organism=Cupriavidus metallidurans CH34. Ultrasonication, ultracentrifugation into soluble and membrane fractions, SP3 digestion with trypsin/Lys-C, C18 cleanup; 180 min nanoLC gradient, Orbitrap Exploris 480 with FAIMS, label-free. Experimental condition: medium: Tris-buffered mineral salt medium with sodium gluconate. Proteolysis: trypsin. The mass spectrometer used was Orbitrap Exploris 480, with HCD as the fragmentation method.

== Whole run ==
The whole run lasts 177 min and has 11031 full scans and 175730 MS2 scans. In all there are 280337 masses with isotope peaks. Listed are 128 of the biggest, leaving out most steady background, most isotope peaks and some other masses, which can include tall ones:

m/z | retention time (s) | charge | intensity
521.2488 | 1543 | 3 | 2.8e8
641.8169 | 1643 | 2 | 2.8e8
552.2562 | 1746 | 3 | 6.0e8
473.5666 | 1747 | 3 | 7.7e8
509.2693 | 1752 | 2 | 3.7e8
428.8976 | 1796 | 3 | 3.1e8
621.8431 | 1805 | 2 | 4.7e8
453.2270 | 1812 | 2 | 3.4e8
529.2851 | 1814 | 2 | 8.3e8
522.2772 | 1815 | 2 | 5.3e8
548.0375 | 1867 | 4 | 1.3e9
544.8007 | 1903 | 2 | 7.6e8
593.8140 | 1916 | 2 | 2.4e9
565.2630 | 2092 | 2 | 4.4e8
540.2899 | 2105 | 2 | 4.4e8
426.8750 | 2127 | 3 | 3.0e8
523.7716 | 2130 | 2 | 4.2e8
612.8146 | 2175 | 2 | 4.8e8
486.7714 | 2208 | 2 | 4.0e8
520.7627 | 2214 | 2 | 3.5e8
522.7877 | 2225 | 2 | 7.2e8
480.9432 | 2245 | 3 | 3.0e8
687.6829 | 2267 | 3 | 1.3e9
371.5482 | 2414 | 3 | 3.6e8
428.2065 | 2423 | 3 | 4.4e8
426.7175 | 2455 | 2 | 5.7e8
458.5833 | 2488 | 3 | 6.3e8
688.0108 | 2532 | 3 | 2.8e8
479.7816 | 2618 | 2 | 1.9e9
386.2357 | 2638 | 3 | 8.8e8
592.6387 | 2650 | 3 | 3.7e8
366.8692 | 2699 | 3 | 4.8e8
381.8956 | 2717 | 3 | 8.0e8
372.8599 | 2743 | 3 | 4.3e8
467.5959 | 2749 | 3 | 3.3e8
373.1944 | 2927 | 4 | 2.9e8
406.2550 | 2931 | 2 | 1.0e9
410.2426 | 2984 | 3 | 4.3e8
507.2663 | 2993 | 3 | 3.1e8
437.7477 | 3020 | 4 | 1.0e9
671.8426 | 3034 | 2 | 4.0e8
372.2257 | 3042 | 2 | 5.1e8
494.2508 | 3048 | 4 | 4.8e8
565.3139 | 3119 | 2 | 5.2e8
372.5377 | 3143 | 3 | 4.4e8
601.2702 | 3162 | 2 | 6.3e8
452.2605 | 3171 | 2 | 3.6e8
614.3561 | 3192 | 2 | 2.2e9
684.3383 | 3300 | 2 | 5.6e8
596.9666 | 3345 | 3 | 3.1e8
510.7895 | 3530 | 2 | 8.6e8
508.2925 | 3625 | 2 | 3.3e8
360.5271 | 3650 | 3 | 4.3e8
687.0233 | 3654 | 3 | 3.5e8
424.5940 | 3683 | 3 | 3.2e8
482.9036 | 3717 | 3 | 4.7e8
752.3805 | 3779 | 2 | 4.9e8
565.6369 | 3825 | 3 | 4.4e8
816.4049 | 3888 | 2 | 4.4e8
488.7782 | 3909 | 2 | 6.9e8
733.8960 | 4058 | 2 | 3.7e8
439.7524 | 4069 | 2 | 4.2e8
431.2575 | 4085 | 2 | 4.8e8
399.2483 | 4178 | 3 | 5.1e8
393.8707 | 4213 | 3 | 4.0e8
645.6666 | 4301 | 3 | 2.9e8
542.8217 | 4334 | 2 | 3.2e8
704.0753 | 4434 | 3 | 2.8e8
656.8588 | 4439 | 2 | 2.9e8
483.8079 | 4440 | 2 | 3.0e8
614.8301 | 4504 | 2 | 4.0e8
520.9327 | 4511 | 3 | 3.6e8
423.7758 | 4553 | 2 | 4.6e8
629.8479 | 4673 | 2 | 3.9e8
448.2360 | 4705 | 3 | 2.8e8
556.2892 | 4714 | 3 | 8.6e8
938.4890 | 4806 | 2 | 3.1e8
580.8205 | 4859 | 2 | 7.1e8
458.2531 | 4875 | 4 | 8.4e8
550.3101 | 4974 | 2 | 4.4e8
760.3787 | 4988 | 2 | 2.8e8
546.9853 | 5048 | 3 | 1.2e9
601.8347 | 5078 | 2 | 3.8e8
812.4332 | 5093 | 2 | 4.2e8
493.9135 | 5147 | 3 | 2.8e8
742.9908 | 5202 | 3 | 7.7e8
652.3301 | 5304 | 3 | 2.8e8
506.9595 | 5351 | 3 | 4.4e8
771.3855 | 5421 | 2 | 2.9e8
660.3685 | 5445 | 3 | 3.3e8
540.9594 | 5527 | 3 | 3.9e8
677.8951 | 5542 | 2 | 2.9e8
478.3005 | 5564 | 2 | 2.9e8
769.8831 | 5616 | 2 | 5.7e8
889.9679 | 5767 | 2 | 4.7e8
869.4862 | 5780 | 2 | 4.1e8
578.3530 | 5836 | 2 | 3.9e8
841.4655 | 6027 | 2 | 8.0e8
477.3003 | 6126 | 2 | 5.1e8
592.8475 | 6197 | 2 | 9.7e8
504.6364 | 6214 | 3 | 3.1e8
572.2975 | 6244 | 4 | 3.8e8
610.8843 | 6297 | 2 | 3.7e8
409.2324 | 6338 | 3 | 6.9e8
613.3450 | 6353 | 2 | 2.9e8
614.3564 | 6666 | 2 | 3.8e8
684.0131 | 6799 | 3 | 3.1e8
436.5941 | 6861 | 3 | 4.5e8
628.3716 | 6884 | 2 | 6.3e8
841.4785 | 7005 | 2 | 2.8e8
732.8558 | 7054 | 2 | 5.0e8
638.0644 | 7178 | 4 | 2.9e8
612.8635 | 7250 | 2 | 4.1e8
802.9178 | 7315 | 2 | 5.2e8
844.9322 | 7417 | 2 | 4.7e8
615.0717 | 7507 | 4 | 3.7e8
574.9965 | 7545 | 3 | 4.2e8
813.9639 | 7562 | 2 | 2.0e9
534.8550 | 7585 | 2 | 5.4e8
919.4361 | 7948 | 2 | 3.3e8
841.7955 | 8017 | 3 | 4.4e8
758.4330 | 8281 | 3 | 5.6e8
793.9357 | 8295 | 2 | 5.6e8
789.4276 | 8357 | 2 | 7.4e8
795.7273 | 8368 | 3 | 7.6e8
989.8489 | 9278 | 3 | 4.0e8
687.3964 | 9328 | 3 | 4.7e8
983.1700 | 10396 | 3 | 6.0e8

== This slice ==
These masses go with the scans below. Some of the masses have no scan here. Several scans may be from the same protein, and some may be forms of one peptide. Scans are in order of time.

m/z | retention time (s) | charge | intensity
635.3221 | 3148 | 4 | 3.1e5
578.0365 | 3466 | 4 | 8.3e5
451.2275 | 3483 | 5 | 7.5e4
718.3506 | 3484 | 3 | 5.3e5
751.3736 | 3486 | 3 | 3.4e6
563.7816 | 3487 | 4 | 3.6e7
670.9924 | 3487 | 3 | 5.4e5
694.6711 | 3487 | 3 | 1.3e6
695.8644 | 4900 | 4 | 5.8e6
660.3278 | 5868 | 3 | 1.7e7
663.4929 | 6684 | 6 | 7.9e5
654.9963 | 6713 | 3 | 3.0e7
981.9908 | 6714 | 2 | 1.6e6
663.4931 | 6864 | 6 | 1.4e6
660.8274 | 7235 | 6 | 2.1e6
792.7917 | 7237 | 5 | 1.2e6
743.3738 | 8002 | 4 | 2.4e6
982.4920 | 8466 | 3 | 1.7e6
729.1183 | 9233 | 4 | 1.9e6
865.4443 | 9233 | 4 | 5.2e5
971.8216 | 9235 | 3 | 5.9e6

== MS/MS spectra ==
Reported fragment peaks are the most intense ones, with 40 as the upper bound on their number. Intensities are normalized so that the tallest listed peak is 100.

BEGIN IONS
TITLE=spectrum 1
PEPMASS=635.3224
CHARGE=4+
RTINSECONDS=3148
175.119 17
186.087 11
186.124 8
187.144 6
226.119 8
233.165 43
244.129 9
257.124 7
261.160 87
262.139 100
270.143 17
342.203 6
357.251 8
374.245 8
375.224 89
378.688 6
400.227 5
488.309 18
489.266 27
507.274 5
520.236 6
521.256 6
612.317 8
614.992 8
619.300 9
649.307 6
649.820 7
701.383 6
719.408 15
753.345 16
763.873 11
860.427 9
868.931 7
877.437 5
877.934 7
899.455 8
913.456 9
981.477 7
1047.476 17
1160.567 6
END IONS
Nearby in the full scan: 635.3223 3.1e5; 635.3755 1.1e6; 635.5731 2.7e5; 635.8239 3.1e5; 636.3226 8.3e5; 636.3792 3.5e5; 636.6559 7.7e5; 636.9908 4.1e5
Ion assignments: y1 (175.119) | y4 (520.236) | y5 (619.300) | y6++ (378.688) | y9 (1047.476) | y10 (1160.567) | y11++ (649.307) | y13++ (763.873) | y16++ (877.437) | b10 (899.455) | y16-NH3++ (868.931) | b2-NH3 (270.143) | b13-H2O++ (612.317) | y16++ M+1 (877.934)
Sequence: TK[+57.0215]VAAGEAGGITQHIGAYHVETDR, probability 35%; or something unlisted, probability 65%
From: Translation initiation factor IF-2 (infB, Q1LLR6), if the peptide is right

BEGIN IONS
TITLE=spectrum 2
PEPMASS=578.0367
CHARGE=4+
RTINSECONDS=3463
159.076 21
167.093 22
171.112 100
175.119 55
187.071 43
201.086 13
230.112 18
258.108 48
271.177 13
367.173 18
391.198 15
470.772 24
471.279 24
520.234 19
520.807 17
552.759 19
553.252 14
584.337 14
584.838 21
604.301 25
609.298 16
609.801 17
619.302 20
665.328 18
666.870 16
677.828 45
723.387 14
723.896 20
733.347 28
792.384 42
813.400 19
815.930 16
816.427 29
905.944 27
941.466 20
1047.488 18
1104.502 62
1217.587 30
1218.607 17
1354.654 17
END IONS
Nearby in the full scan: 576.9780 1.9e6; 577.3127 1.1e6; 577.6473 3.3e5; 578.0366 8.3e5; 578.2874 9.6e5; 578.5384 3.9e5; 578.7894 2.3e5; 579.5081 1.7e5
Ion assignments: y1 (175.119) | y3 (391.198) | y4 (520.234) | y5 (619.302) | y6 (813.400) | y8 (1047.488) | y9 (1104.502) | y9++ (552.759) | y10 (1217.587) | y10++ (609.298) | y11 (1354.654) | y11++ (677.828) | y13++ (792.384) | y16++ (905.944) | y16+++ (604.301) | y17++ (941.466) | b2 (171.112) | y12-NH3++ (733.347) | GE-CO internal (159.076) | GE internal (187.071) | EA internal (201.086) | TQ internal (230.112) | AGE internal (258.108) | TQH internal (367.173) | y10++ M+1 (609.801)
Sequence: VAAGEAGGITQHIGAYH[+57.0215]VETDR, probability 85%; or something unlisted, probability 15%
From: Translation initiation factor IF-2 (infB, Q1LLR6)

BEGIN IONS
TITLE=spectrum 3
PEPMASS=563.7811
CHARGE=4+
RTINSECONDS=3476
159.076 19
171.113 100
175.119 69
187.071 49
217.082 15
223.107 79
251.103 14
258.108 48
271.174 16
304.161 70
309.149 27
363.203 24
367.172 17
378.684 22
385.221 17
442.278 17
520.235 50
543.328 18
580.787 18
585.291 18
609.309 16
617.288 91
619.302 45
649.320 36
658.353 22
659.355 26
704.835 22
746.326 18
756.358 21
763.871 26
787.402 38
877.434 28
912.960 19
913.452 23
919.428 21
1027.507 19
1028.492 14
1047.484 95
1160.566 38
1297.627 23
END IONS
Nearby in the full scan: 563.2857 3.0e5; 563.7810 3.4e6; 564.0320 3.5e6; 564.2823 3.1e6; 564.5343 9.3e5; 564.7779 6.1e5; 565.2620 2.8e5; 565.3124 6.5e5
Compared with scan 2, the neutral mass is about 57.02 Da lighter. Recurring here: scan 2's b2, y1, y4 and y5. Shifted by that mass, divided by the ion's charge: scan 2's y9 to 1047.484, y10 to 1160.566, y10++ to 580.787, y11 to 1297.627, y11++ to 649.320.
Ion assignments: y1 (175.119) | y4 (520.235) | y5 (619.302) | y6 (756.358) | y6++ (378.684) | y7 (919.428) | y9 (1047.484) | y10 (1160.566) | y10++ (580.787) | y11 (1297.627) | y11++ (649.320) | y13++ (763.871) | y16++ (877.434) | y16+++ (585.291) | y17++ (912.960) | b2 (171.113) | y12-NH3++ (704.835) | GE-CO internal (159.076) | GE internal (187.071) | TD internal (217.082) | AGE internal (258.108) | TQH internal (367.172)
Sequence: VAAGEAGGITQHIGAYHVETDR, probability 99%
From: Translation initiation factor IF-2 (infB, Q1LLR6)

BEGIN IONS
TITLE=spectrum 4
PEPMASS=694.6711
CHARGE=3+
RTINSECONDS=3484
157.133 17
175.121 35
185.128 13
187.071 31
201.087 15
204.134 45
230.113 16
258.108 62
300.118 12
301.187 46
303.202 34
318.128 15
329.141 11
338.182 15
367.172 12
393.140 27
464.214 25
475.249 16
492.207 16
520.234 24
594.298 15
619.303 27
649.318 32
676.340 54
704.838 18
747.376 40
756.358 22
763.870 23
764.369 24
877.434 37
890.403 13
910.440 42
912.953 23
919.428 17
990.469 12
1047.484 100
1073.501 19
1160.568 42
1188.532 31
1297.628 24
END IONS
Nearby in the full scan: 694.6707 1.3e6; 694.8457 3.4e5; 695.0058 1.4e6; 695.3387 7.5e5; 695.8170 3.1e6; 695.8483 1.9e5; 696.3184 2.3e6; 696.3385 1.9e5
Relative to scan 3, the neutral mass is about 170.10 Da lighter. The two peak together, so the shorter may have broken off the longer in the ion source. Recurring here: scan 3's y7, y9, y10, y11, y11++, y13++, y16++ and y17++.
Ion assignments: y1 (175.121) | y4 (520.234) | y5 (619.303) | y6 (756.358) | y7 (919.428) | y8 (990.469) | y9 (1047.484) | y10 (1160.568) | y11 (1297.628) | y11++ (649.318) | y13++ (763.870) | y16++ (877.434) | y17++ (912.953) | b3 (258.108) | y12-NH3++ (704.838) | a3 (230.113) | GE internal (187.071) | EA internal (201.087) | TQH internal (367.172) | y13++ M+1 (764.369)
Sequence: AGEAGGITQHIGAYHVETDR, probability 99%
From: Translation initiation factor IF-2 (infB, Q1LLR6)

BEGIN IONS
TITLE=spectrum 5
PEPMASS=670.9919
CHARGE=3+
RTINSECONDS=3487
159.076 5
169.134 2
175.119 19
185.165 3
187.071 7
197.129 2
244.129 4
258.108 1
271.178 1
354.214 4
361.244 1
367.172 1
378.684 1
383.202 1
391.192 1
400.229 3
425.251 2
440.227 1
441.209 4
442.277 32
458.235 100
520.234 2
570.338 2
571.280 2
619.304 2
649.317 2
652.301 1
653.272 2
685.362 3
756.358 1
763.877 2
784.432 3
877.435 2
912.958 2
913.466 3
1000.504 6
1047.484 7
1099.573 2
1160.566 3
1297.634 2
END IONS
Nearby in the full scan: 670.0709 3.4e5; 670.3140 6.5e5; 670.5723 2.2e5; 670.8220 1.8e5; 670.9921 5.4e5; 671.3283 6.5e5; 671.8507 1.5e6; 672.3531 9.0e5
Compared with scan 4, this peptide measures about 71.04 Da lighter. The two peak together, so the shorter may have broken off the longer in the ion source. The peaks in common include scan 4's y6, y9, y10, y11, y11++, y13++, y16++ and y17++. Shifted by that mass: that scan's b3 to 187.071 (b2 here).
Ion assignments: y1 (175.119) | y3 (391.192) | y4 (520.234) | y5 (619.304) | y6 (756.358) | y6++ (378.684) | y9 (1047.484) | y10 (1160.566) | y11 (1297.634) | y11++ (649.317) | y13++ (763.877) | y16++ (877.435) | y17++ (912.958) | b2 (187.071) | b3 (258.108) | a2 (159.076) | TQH internal (367.172) | y17++ M+1 (913.466)
Sequence: GEAGGITQHIGAYHVETDR, probability 99%
From: Translation initiation factor IF-2 (infB, Q1LLR6)

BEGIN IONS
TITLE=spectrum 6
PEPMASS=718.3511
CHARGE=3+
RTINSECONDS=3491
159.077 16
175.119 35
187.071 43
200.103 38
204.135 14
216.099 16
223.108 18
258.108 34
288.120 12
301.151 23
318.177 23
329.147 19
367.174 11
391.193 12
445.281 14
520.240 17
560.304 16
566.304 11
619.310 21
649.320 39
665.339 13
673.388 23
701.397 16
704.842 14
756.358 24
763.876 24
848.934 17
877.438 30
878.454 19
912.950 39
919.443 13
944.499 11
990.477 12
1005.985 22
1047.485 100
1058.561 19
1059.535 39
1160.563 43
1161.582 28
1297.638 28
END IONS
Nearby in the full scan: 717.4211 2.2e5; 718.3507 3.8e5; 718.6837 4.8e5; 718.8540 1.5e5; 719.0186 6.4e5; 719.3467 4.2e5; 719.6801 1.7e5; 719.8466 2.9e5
Relative to scan 4, this peptide measures about 71.04 Da heavier. Recurring here: that scan's y8, y9, y10, y11, y11++, y13++, y16++ and y17++. Moved by the same mass: that scan's b3 to 329.147 (b4 here).
Ion assignments: y1 (175.119) | y3 (391.193) | y4 (520.240) | y5 (619.310) | y6 (756.358) | y7 (919.443) | y8 (990.477) | y9 (1047.485) | y10 (1160.563) | y11 (1297.638) | y11++ (649.320) | y13++ (763.876) | y15++ (848.934) | y16++ (877.438) | y17++ (912.950) | y19++ (1005.985) | b3 (200.103) | b4 (329.147) | y5-H2O++ (301.151) | y12-NH3++ (704.842) | GE-CO internal (159.077) | GE internal (187.071) | AGE internal (258.108) | TQH internal (367.174)
Sequence: AAGEAGGITQHIGAYHVETDR, probability 99%
From: Translation initiation factor IF-2 (infB, Q1LLR6)

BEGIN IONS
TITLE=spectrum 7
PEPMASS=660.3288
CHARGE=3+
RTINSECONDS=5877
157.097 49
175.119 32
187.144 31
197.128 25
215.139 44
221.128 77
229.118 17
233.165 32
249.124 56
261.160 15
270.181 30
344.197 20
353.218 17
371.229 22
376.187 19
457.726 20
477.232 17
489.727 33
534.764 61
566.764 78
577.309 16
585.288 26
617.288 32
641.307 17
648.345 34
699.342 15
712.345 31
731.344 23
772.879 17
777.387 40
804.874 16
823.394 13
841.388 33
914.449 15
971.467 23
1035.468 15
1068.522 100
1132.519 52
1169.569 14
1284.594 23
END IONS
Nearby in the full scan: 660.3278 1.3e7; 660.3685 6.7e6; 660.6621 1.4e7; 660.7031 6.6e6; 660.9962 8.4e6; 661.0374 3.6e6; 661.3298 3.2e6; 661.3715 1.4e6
Ion assignments: y1 (175.119) | y5 (641.307) | y6 (712.345) | y7 (841.388) | y8++ (489.727) | y9 (1035.468) | y10 (1132.519) | y10++ (566.764) | y11++ (617.288) | y13++ (731.344) | y14++ (804.874) | b2 (157.097) | b3 (270.181) | b4 (371.229) | y5-CH4SO (577.309) | y6-CH4SO (648.345) | y7-CH4SO (777.387) | y8-CH4SO (914.449) | y8-CH4SO++ (457.726) | y9-CH4SO (971.467) | y10-CH4SO (1068.522) | y10-CH4SO++ (534.764) | y11-CH4SO (1169.569) | y11-CH4SO++ (585.288) | y12-CH4SO (1284.594) | y13-CH4SO++ (699.342) | y14-CH4SO++ (772.879) | b4-H2O (353.218) | FLD internal (376.187) | TFLD internal (477.232)
Sequence: GVITFLDTPGHEAFTAM[+15.9949]R, probability 99%
From: Translation initiation factor IF-2 (infB, Q1LLR6)

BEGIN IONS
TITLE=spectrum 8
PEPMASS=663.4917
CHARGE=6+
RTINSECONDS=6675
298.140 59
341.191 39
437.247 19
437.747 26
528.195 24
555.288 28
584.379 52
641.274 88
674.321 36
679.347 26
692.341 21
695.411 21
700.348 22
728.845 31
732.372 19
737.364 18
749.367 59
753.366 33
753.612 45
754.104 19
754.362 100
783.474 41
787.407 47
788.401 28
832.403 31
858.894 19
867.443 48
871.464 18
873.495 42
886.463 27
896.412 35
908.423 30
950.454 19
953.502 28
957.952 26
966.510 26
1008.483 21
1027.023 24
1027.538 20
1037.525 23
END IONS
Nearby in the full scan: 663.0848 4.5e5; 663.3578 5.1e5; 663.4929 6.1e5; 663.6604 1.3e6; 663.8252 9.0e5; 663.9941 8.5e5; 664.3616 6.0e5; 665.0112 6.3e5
Ion assignments: y3 (341.191) | y5 (555.288) | y6 (692.341) | y7 (749.367) | y8 (896.412) | y16++ (871.464) | y23+++ (832.403) | b6 (641.274) | b7 (754.362) | b8 (867.443) | b9 (966.510) | PEA internal (298.140)
Sequence: LDDPEALLVVDGEDHGDAEMLPRPPVVTVM[+15.9949]GHVDHGK, probability 85%; or something unlisted, probability 15%
From: Translation initiation factor IF-2 (infB, Q1LLR6)

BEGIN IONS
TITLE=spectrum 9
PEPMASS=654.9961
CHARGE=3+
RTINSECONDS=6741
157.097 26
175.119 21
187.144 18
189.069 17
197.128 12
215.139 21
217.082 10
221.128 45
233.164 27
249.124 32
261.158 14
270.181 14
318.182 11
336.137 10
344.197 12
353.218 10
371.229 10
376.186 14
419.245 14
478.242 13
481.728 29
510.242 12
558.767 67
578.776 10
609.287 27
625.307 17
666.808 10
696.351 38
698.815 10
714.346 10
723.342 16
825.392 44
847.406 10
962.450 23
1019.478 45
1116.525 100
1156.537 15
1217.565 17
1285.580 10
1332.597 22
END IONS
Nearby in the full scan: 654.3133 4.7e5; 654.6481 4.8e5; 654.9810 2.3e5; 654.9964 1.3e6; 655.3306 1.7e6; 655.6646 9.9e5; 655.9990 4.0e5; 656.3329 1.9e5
Compared with scan 7, this peptide measures about 16.00 Da lighter. Shared peaks include scan 7's b2, b3, b4 and y1. Shifted by that mass, divided by the ion's charge: scan 7's y5 to 625.307, y6 to 696.351, y7 to 825.392, y8++ to 481.728, y9 to 1019.478.
Ion assignments: y1 (175.119) | y4 (478.242) | y5 (625.307) | y6 (696.351) | y7 (825.392) | y8 (962.450) | y8++ (481.728) | y9 (1019.478) | y9++ (510.242) | y10 (1116.525) | y10++ (558.767) | y11 (1217.565) | y11++ (609.287) | y12 (1332.597) | y12++ (666.808) | y13++ (723.342) | y15++ (847.406) | b2 (157.097) | b3 (270.181) | b4 (371.229) | y13-H2O++ (714.346) | b4-H2O (353.218) | IT-CO internal (187.144) | IT-H2O internal (197.128) | IT internal (215.139) | DT internal (217.082) | TF-CO internal (221.128) | FL-CO internal (233.164) | TF internal (249.124) | FL internal (261.158) | FLD internal (376.186)
Sequence: GVITFLDTPGHEAFTAMR, probability 99%
From: Translation initiation factor IF-2 (infB, Q1LLR6)

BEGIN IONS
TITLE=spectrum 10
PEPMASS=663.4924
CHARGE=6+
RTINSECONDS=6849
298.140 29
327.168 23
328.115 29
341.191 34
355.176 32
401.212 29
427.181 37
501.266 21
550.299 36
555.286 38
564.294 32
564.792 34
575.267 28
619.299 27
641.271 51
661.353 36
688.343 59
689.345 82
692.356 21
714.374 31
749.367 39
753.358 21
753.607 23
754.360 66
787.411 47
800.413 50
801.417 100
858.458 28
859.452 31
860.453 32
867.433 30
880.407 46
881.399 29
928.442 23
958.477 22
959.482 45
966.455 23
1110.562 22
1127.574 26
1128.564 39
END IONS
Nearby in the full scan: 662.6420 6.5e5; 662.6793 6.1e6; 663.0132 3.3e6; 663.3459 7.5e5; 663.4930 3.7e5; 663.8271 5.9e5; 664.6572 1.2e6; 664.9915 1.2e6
Same precursor as scan 8, but 3 min later. A modification may sit on another residue here, which would move the fragments between the two sites. Recurring here: scan 8's b6, b7, b8, y3, y5, y6 and y7.
Ion assignments: y3 (341.191) | y5 (555.286) | y6 (692.356) | y7 (749.367) | y8 (880.407) | y9+++ (327.168) | b6 (641.271) | b7 (754.360) | b8 (867.433) | PEA internal (298.140) | DDP internal (328.115)
Sequence: LDDPEALLVVDGEDHGDAEM[+15.9949]LPRPPVVTVMGHVDHGK, probability 90%
From: Translation initiation factor IF-2 (infB, Q1LLR6)

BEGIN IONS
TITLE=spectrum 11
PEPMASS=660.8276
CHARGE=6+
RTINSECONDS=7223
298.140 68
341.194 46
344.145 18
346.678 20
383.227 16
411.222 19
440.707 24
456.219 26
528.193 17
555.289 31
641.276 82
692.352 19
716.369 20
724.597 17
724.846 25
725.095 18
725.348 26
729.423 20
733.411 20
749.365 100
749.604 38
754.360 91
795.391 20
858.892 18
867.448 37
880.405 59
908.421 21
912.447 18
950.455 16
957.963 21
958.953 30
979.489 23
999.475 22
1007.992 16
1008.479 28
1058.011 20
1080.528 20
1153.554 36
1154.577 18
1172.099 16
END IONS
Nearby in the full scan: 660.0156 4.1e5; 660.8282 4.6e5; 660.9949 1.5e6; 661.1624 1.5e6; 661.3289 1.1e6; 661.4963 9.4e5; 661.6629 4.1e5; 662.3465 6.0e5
Against scan 8, the neutral mass is about 15.98 Da lighter. Recurring here: that scan's b6, b7, b8, y3, y5, y6 and y7.
Ion assignments: y3 (341.194) | y4 (456.219) | y5 (555.289) | y6 (692.352) | y6++ (346.678) | y7 (749.365) | y8 (880.405) | y8++ (440.707) | y9 (979.489) | y10 (1080.528) | b3 (344.145) | b6 (641.276) | b7 (754.360) | b8 (867.448) | PEA internal (298.140) | PEAL internal (411.222)
Sequence: LDDPEALLVVDGEDHGDAEMLPRPPVVTVMGHVDHGK, probability 90%
From: Translation initiation factor IF-2 (infB, Q1LLR6)

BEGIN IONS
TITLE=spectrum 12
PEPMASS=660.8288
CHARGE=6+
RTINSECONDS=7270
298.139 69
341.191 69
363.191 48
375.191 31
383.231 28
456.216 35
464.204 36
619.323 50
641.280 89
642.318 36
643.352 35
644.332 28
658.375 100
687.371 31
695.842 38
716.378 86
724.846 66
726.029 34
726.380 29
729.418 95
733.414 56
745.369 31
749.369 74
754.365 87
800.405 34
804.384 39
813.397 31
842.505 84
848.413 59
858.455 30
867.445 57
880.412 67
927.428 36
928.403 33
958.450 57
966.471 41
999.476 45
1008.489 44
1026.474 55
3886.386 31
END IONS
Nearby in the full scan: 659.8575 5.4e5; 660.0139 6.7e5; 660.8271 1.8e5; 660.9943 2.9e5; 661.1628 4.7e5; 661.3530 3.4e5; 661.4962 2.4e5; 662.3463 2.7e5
Same precursor as scan 11. Recurring here: that scan's b6, b7, b8, y3, y4, y7 and y8.
Ion assignments: y3 (341.191) | y4 (456.216) | y7 (749.369) | y7++ (375.191) | y8 (880.412) | y26+++ (927.428) | b6 (641.280) | b7 (754.365) | b8 (867.445) | PEA internal (298.139)
Sequence: LDDPEALLVVDGEDHGDAEMLPRPPVVTVMGHVDHGK, probability 60%; or something unlisted, probability 40%
From: Translation initiation factor IF-2 (infB, Q1LLR6), if the peptide is right

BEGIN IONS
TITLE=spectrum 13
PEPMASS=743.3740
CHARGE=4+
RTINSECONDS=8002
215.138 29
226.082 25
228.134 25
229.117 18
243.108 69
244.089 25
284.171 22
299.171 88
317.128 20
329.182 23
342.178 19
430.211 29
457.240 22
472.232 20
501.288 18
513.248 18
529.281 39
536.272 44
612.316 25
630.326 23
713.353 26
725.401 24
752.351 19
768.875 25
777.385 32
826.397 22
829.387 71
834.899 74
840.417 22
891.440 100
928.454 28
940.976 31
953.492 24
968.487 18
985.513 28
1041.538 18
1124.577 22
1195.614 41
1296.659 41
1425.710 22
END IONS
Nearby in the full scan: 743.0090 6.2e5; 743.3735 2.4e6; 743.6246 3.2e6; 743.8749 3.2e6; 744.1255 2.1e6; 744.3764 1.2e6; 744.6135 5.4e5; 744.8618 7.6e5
Ion assignments: no ion series assigned
Sequence: unassigned

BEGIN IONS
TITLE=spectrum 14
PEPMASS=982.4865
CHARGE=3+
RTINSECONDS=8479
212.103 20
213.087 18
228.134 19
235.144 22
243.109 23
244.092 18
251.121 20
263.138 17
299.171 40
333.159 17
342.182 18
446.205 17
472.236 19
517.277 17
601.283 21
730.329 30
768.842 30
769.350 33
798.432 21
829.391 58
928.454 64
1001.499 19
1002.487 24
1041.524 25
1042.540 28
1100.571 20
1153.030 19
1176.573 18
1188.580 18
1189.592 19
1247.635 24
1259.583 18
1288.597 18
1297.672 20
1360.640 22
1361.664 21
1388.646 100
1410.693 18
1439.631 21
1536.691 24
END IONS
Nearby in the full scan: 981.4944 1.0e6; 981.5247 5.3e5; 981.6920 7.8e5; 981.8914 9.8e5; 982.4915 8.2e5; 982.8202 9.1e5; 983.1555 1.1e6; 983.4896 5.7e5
Ion assignments: y4 (472.236) | y5 (601.283) | y6 (730.329) | y7 (829.391) | y8 (928.454) | y9 (1041.524) | y10 (1188.580) | y12 (1360.640) | b3 (299.171) | b4 (446.205) | b9 (1001.499) | b10 (1100.571) | y10 M+1 (1189.592)
Sequence: LGQM[+15.9949]VTINQVLDQETAM[+15.9949]IVVEEMGHK, probability 90%
From: Translation initiation factor IF-2 (infB, Q1LLR6)

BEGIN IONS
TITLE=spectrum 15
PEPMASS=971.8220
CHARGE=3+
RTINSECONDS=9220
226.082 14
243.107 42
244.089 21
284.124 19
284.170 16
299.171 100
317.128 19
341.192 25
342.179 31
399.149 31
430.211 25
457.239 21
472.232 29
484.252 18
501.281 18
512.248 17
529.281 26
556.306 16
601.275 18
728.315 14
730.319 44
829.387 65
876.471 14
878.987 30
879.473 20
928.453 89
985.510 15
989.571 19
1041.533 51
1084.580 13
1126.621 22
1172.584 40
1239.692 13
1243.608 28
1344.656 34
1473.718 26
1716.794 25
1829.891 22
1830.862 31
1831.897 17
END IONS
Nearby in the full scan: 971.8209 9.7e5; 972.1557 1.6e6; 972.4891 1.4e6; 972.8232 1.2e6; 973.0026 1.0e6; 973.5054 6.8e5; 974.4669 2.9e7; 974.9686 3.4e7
Against scan 14, this peptide measures about 31.99 Da lighter. The peaks in common include scan 14's b3, y4, y5, y6, y7, y8 and y9.
Ion assignments: y2 (284.170) | y3 (341.192) | y4 (472.232) | y5 (601.275) | y6 (730.319) | y7 (829.387) | y8 (928.453) | y9 (1041.533) | y10 (1172.584) | y11 (1243.608) | y12 (1344.656) | y13 (1473.718) | y15 (1716.794) | y16 (1829.891) | b3 (299.171) | b4 (430.211) | b5 (529.281) | b9 (985.510) | b10 (1084.580) | b5-NH3 (512.248) | a5 (501.281) | NQ internal (243.107) | GQM internal (317.128) | NQV internal (342.179) | TINQ internal (457.239)
Sequence: LGQMVTINQVLDQETAMIVVEEMGHK, probability 99%
From: Translation initiation factor IF-2 (infB, Q1LLR6)

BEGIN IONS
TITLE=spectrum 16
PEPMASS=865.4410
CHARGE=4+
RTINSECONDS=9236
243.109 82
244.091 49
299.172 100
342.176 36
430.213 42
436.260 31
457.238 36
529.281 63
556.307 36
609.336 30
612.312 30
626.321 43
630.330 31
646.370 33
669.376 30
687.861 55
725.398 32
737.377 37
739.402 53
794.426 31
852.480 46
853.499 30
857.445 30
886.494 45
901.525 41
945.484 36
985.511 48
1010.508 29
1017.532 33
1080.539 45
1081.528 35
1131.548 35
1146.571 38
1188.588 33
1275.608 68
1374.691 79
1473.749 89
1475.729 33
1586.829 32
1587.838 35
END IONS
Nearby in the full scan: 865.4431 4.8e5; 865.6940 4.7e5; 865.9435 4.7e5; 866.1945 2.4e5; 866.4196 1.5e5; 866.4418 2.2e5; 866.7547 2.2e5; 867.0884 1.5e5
Relative to scan 15, the neutral mass is about 545.29 Da heavier. Shared peaks include that scan's b3, b4, b5 and b9. Shifted by that mass: that scan's y3 to 886.494 (y8 here), y4 to 1017.532 (y9 here), y5 to 1146.571 (y10 here), y6 to 1275.608 (y11 here), y7 to 1374.691 (y12 here).
Ion assignments: y4 (436.260) | y8 (886.494) | y9 (1017.532) | y10 (1146.571) | y11 (1275.608) | y12 (1374.691) | y13 (1473.749) | y13++ (737.377) | y14 (1586.829) | y17++ (945.484) | y20++ (1131.548) | y27+++ (1010.508) | b3 (299.172) | b4 (430.213) | b5 (529.281) | b6 (630.330) | b8 (857.445) | b9 (985.511) | b6-H2O (612.312) | b7-H2O (725.398) | NQ internal (243.109) | DQ internal (244.091) | NQV internal (342.176) | TINQ internal (457.238) | y14 M+1 (1587.838)
Sequence: LGQMVTINQVLDQETAMIVVEEMGHK[+57.0215]AFAAK, probability 55%; or LGQMVTINQVLDQETAMIVVEEMGH[+57.0215]KAFAAK, probability 15%; or something unlisted, probability 30%
Too few site-determining ions to place the modification firmly.
From: Translation initiation factor IF-2 (infB, Q1LLR6), if the peptide is right

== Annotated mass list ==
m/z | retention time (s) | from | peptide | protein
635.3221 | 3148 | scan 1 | TK[+57.0215]VAAGEAGGITQHIGAYHVETDR (only a guess) | infB, if the peptide is right
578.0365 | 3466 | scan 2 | VAAGEAGGITQHIGAYH[+57.0215]VETDR | infB
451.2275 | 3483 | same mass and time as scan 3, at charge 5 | VAAGEAGGITQHIGAYHVETDR | infB
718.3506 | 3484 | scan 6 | AAGEAGGITQHIGAYHVETDR | infB
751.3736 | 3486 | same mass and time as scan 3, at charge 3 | VAAGEAGGITQHIGAYHVETDR | infB
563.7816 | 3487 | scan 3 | VAAGEAGGITQHIGAYHVETDR | infB
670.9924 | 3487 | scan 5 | GEAGGITQHIGAYHVETDR | infB
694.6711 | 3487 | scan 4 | AGEAGGITQHIGAYHVETDR | infB
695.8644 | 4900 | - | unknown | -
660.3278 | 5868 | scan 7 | GVITFLDTPGHEAFTAM[+15.9949]R | infB
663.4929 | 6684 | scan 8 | LDDPEALLVVDGEDHGDAEMLPRPPVVTVM[+15.9949]GHVDHGK | infB
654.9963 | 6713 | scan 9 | GVITFLDTPGHEAFTAMR | infB
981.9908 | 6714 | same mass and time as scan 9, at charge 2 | GVITFLDTPGHEAFTAMR | infB
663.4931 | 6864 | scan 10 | LDDPEALLVVDGEDHGDAEM[+15.9949]LPRPPVVTVMGHVDHGK | infB
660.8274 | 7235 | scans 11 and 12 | LDDPEALLVVDGEDHGDAEMLPRPPVVTVMGHVDHGK | infB
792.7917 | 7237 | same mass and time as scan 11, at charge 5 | LDDPEALLVVDGEDHGDAEMLPRPPVVTVMGHVDHGK | infB
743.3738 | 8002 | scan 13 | unknown | -
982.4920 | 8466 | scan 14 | LGQM[+15.9949]VTINQVLDQETAM[+15.9949]IVVEEMGHK | infB
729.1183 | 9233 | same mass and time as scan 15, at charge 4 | LGQMVTINQVLDQETAMIVVEEMGHK | infB
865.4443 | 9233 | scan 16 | LGQMVTINQVLDQETAMIVVEEMGHK[+57.0215]AFAAK (uncertain) | infB, if the peptide is right
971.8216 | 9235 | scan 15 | LGQMVTINQVLDQETAMIVVEEMGHK | infB

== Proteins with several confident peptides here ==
- Scans 2, 3, 4, 5, 6, 7, 8, 9, 10, 11, 14 and 15: 7 peptides of Translation initiation factor IF-2 (infB, Q1LLR6). These scans cover residues 427-452, 458-494 and 506-545 of its 979 residues. Scans 1, 12 and 16 may belong here too.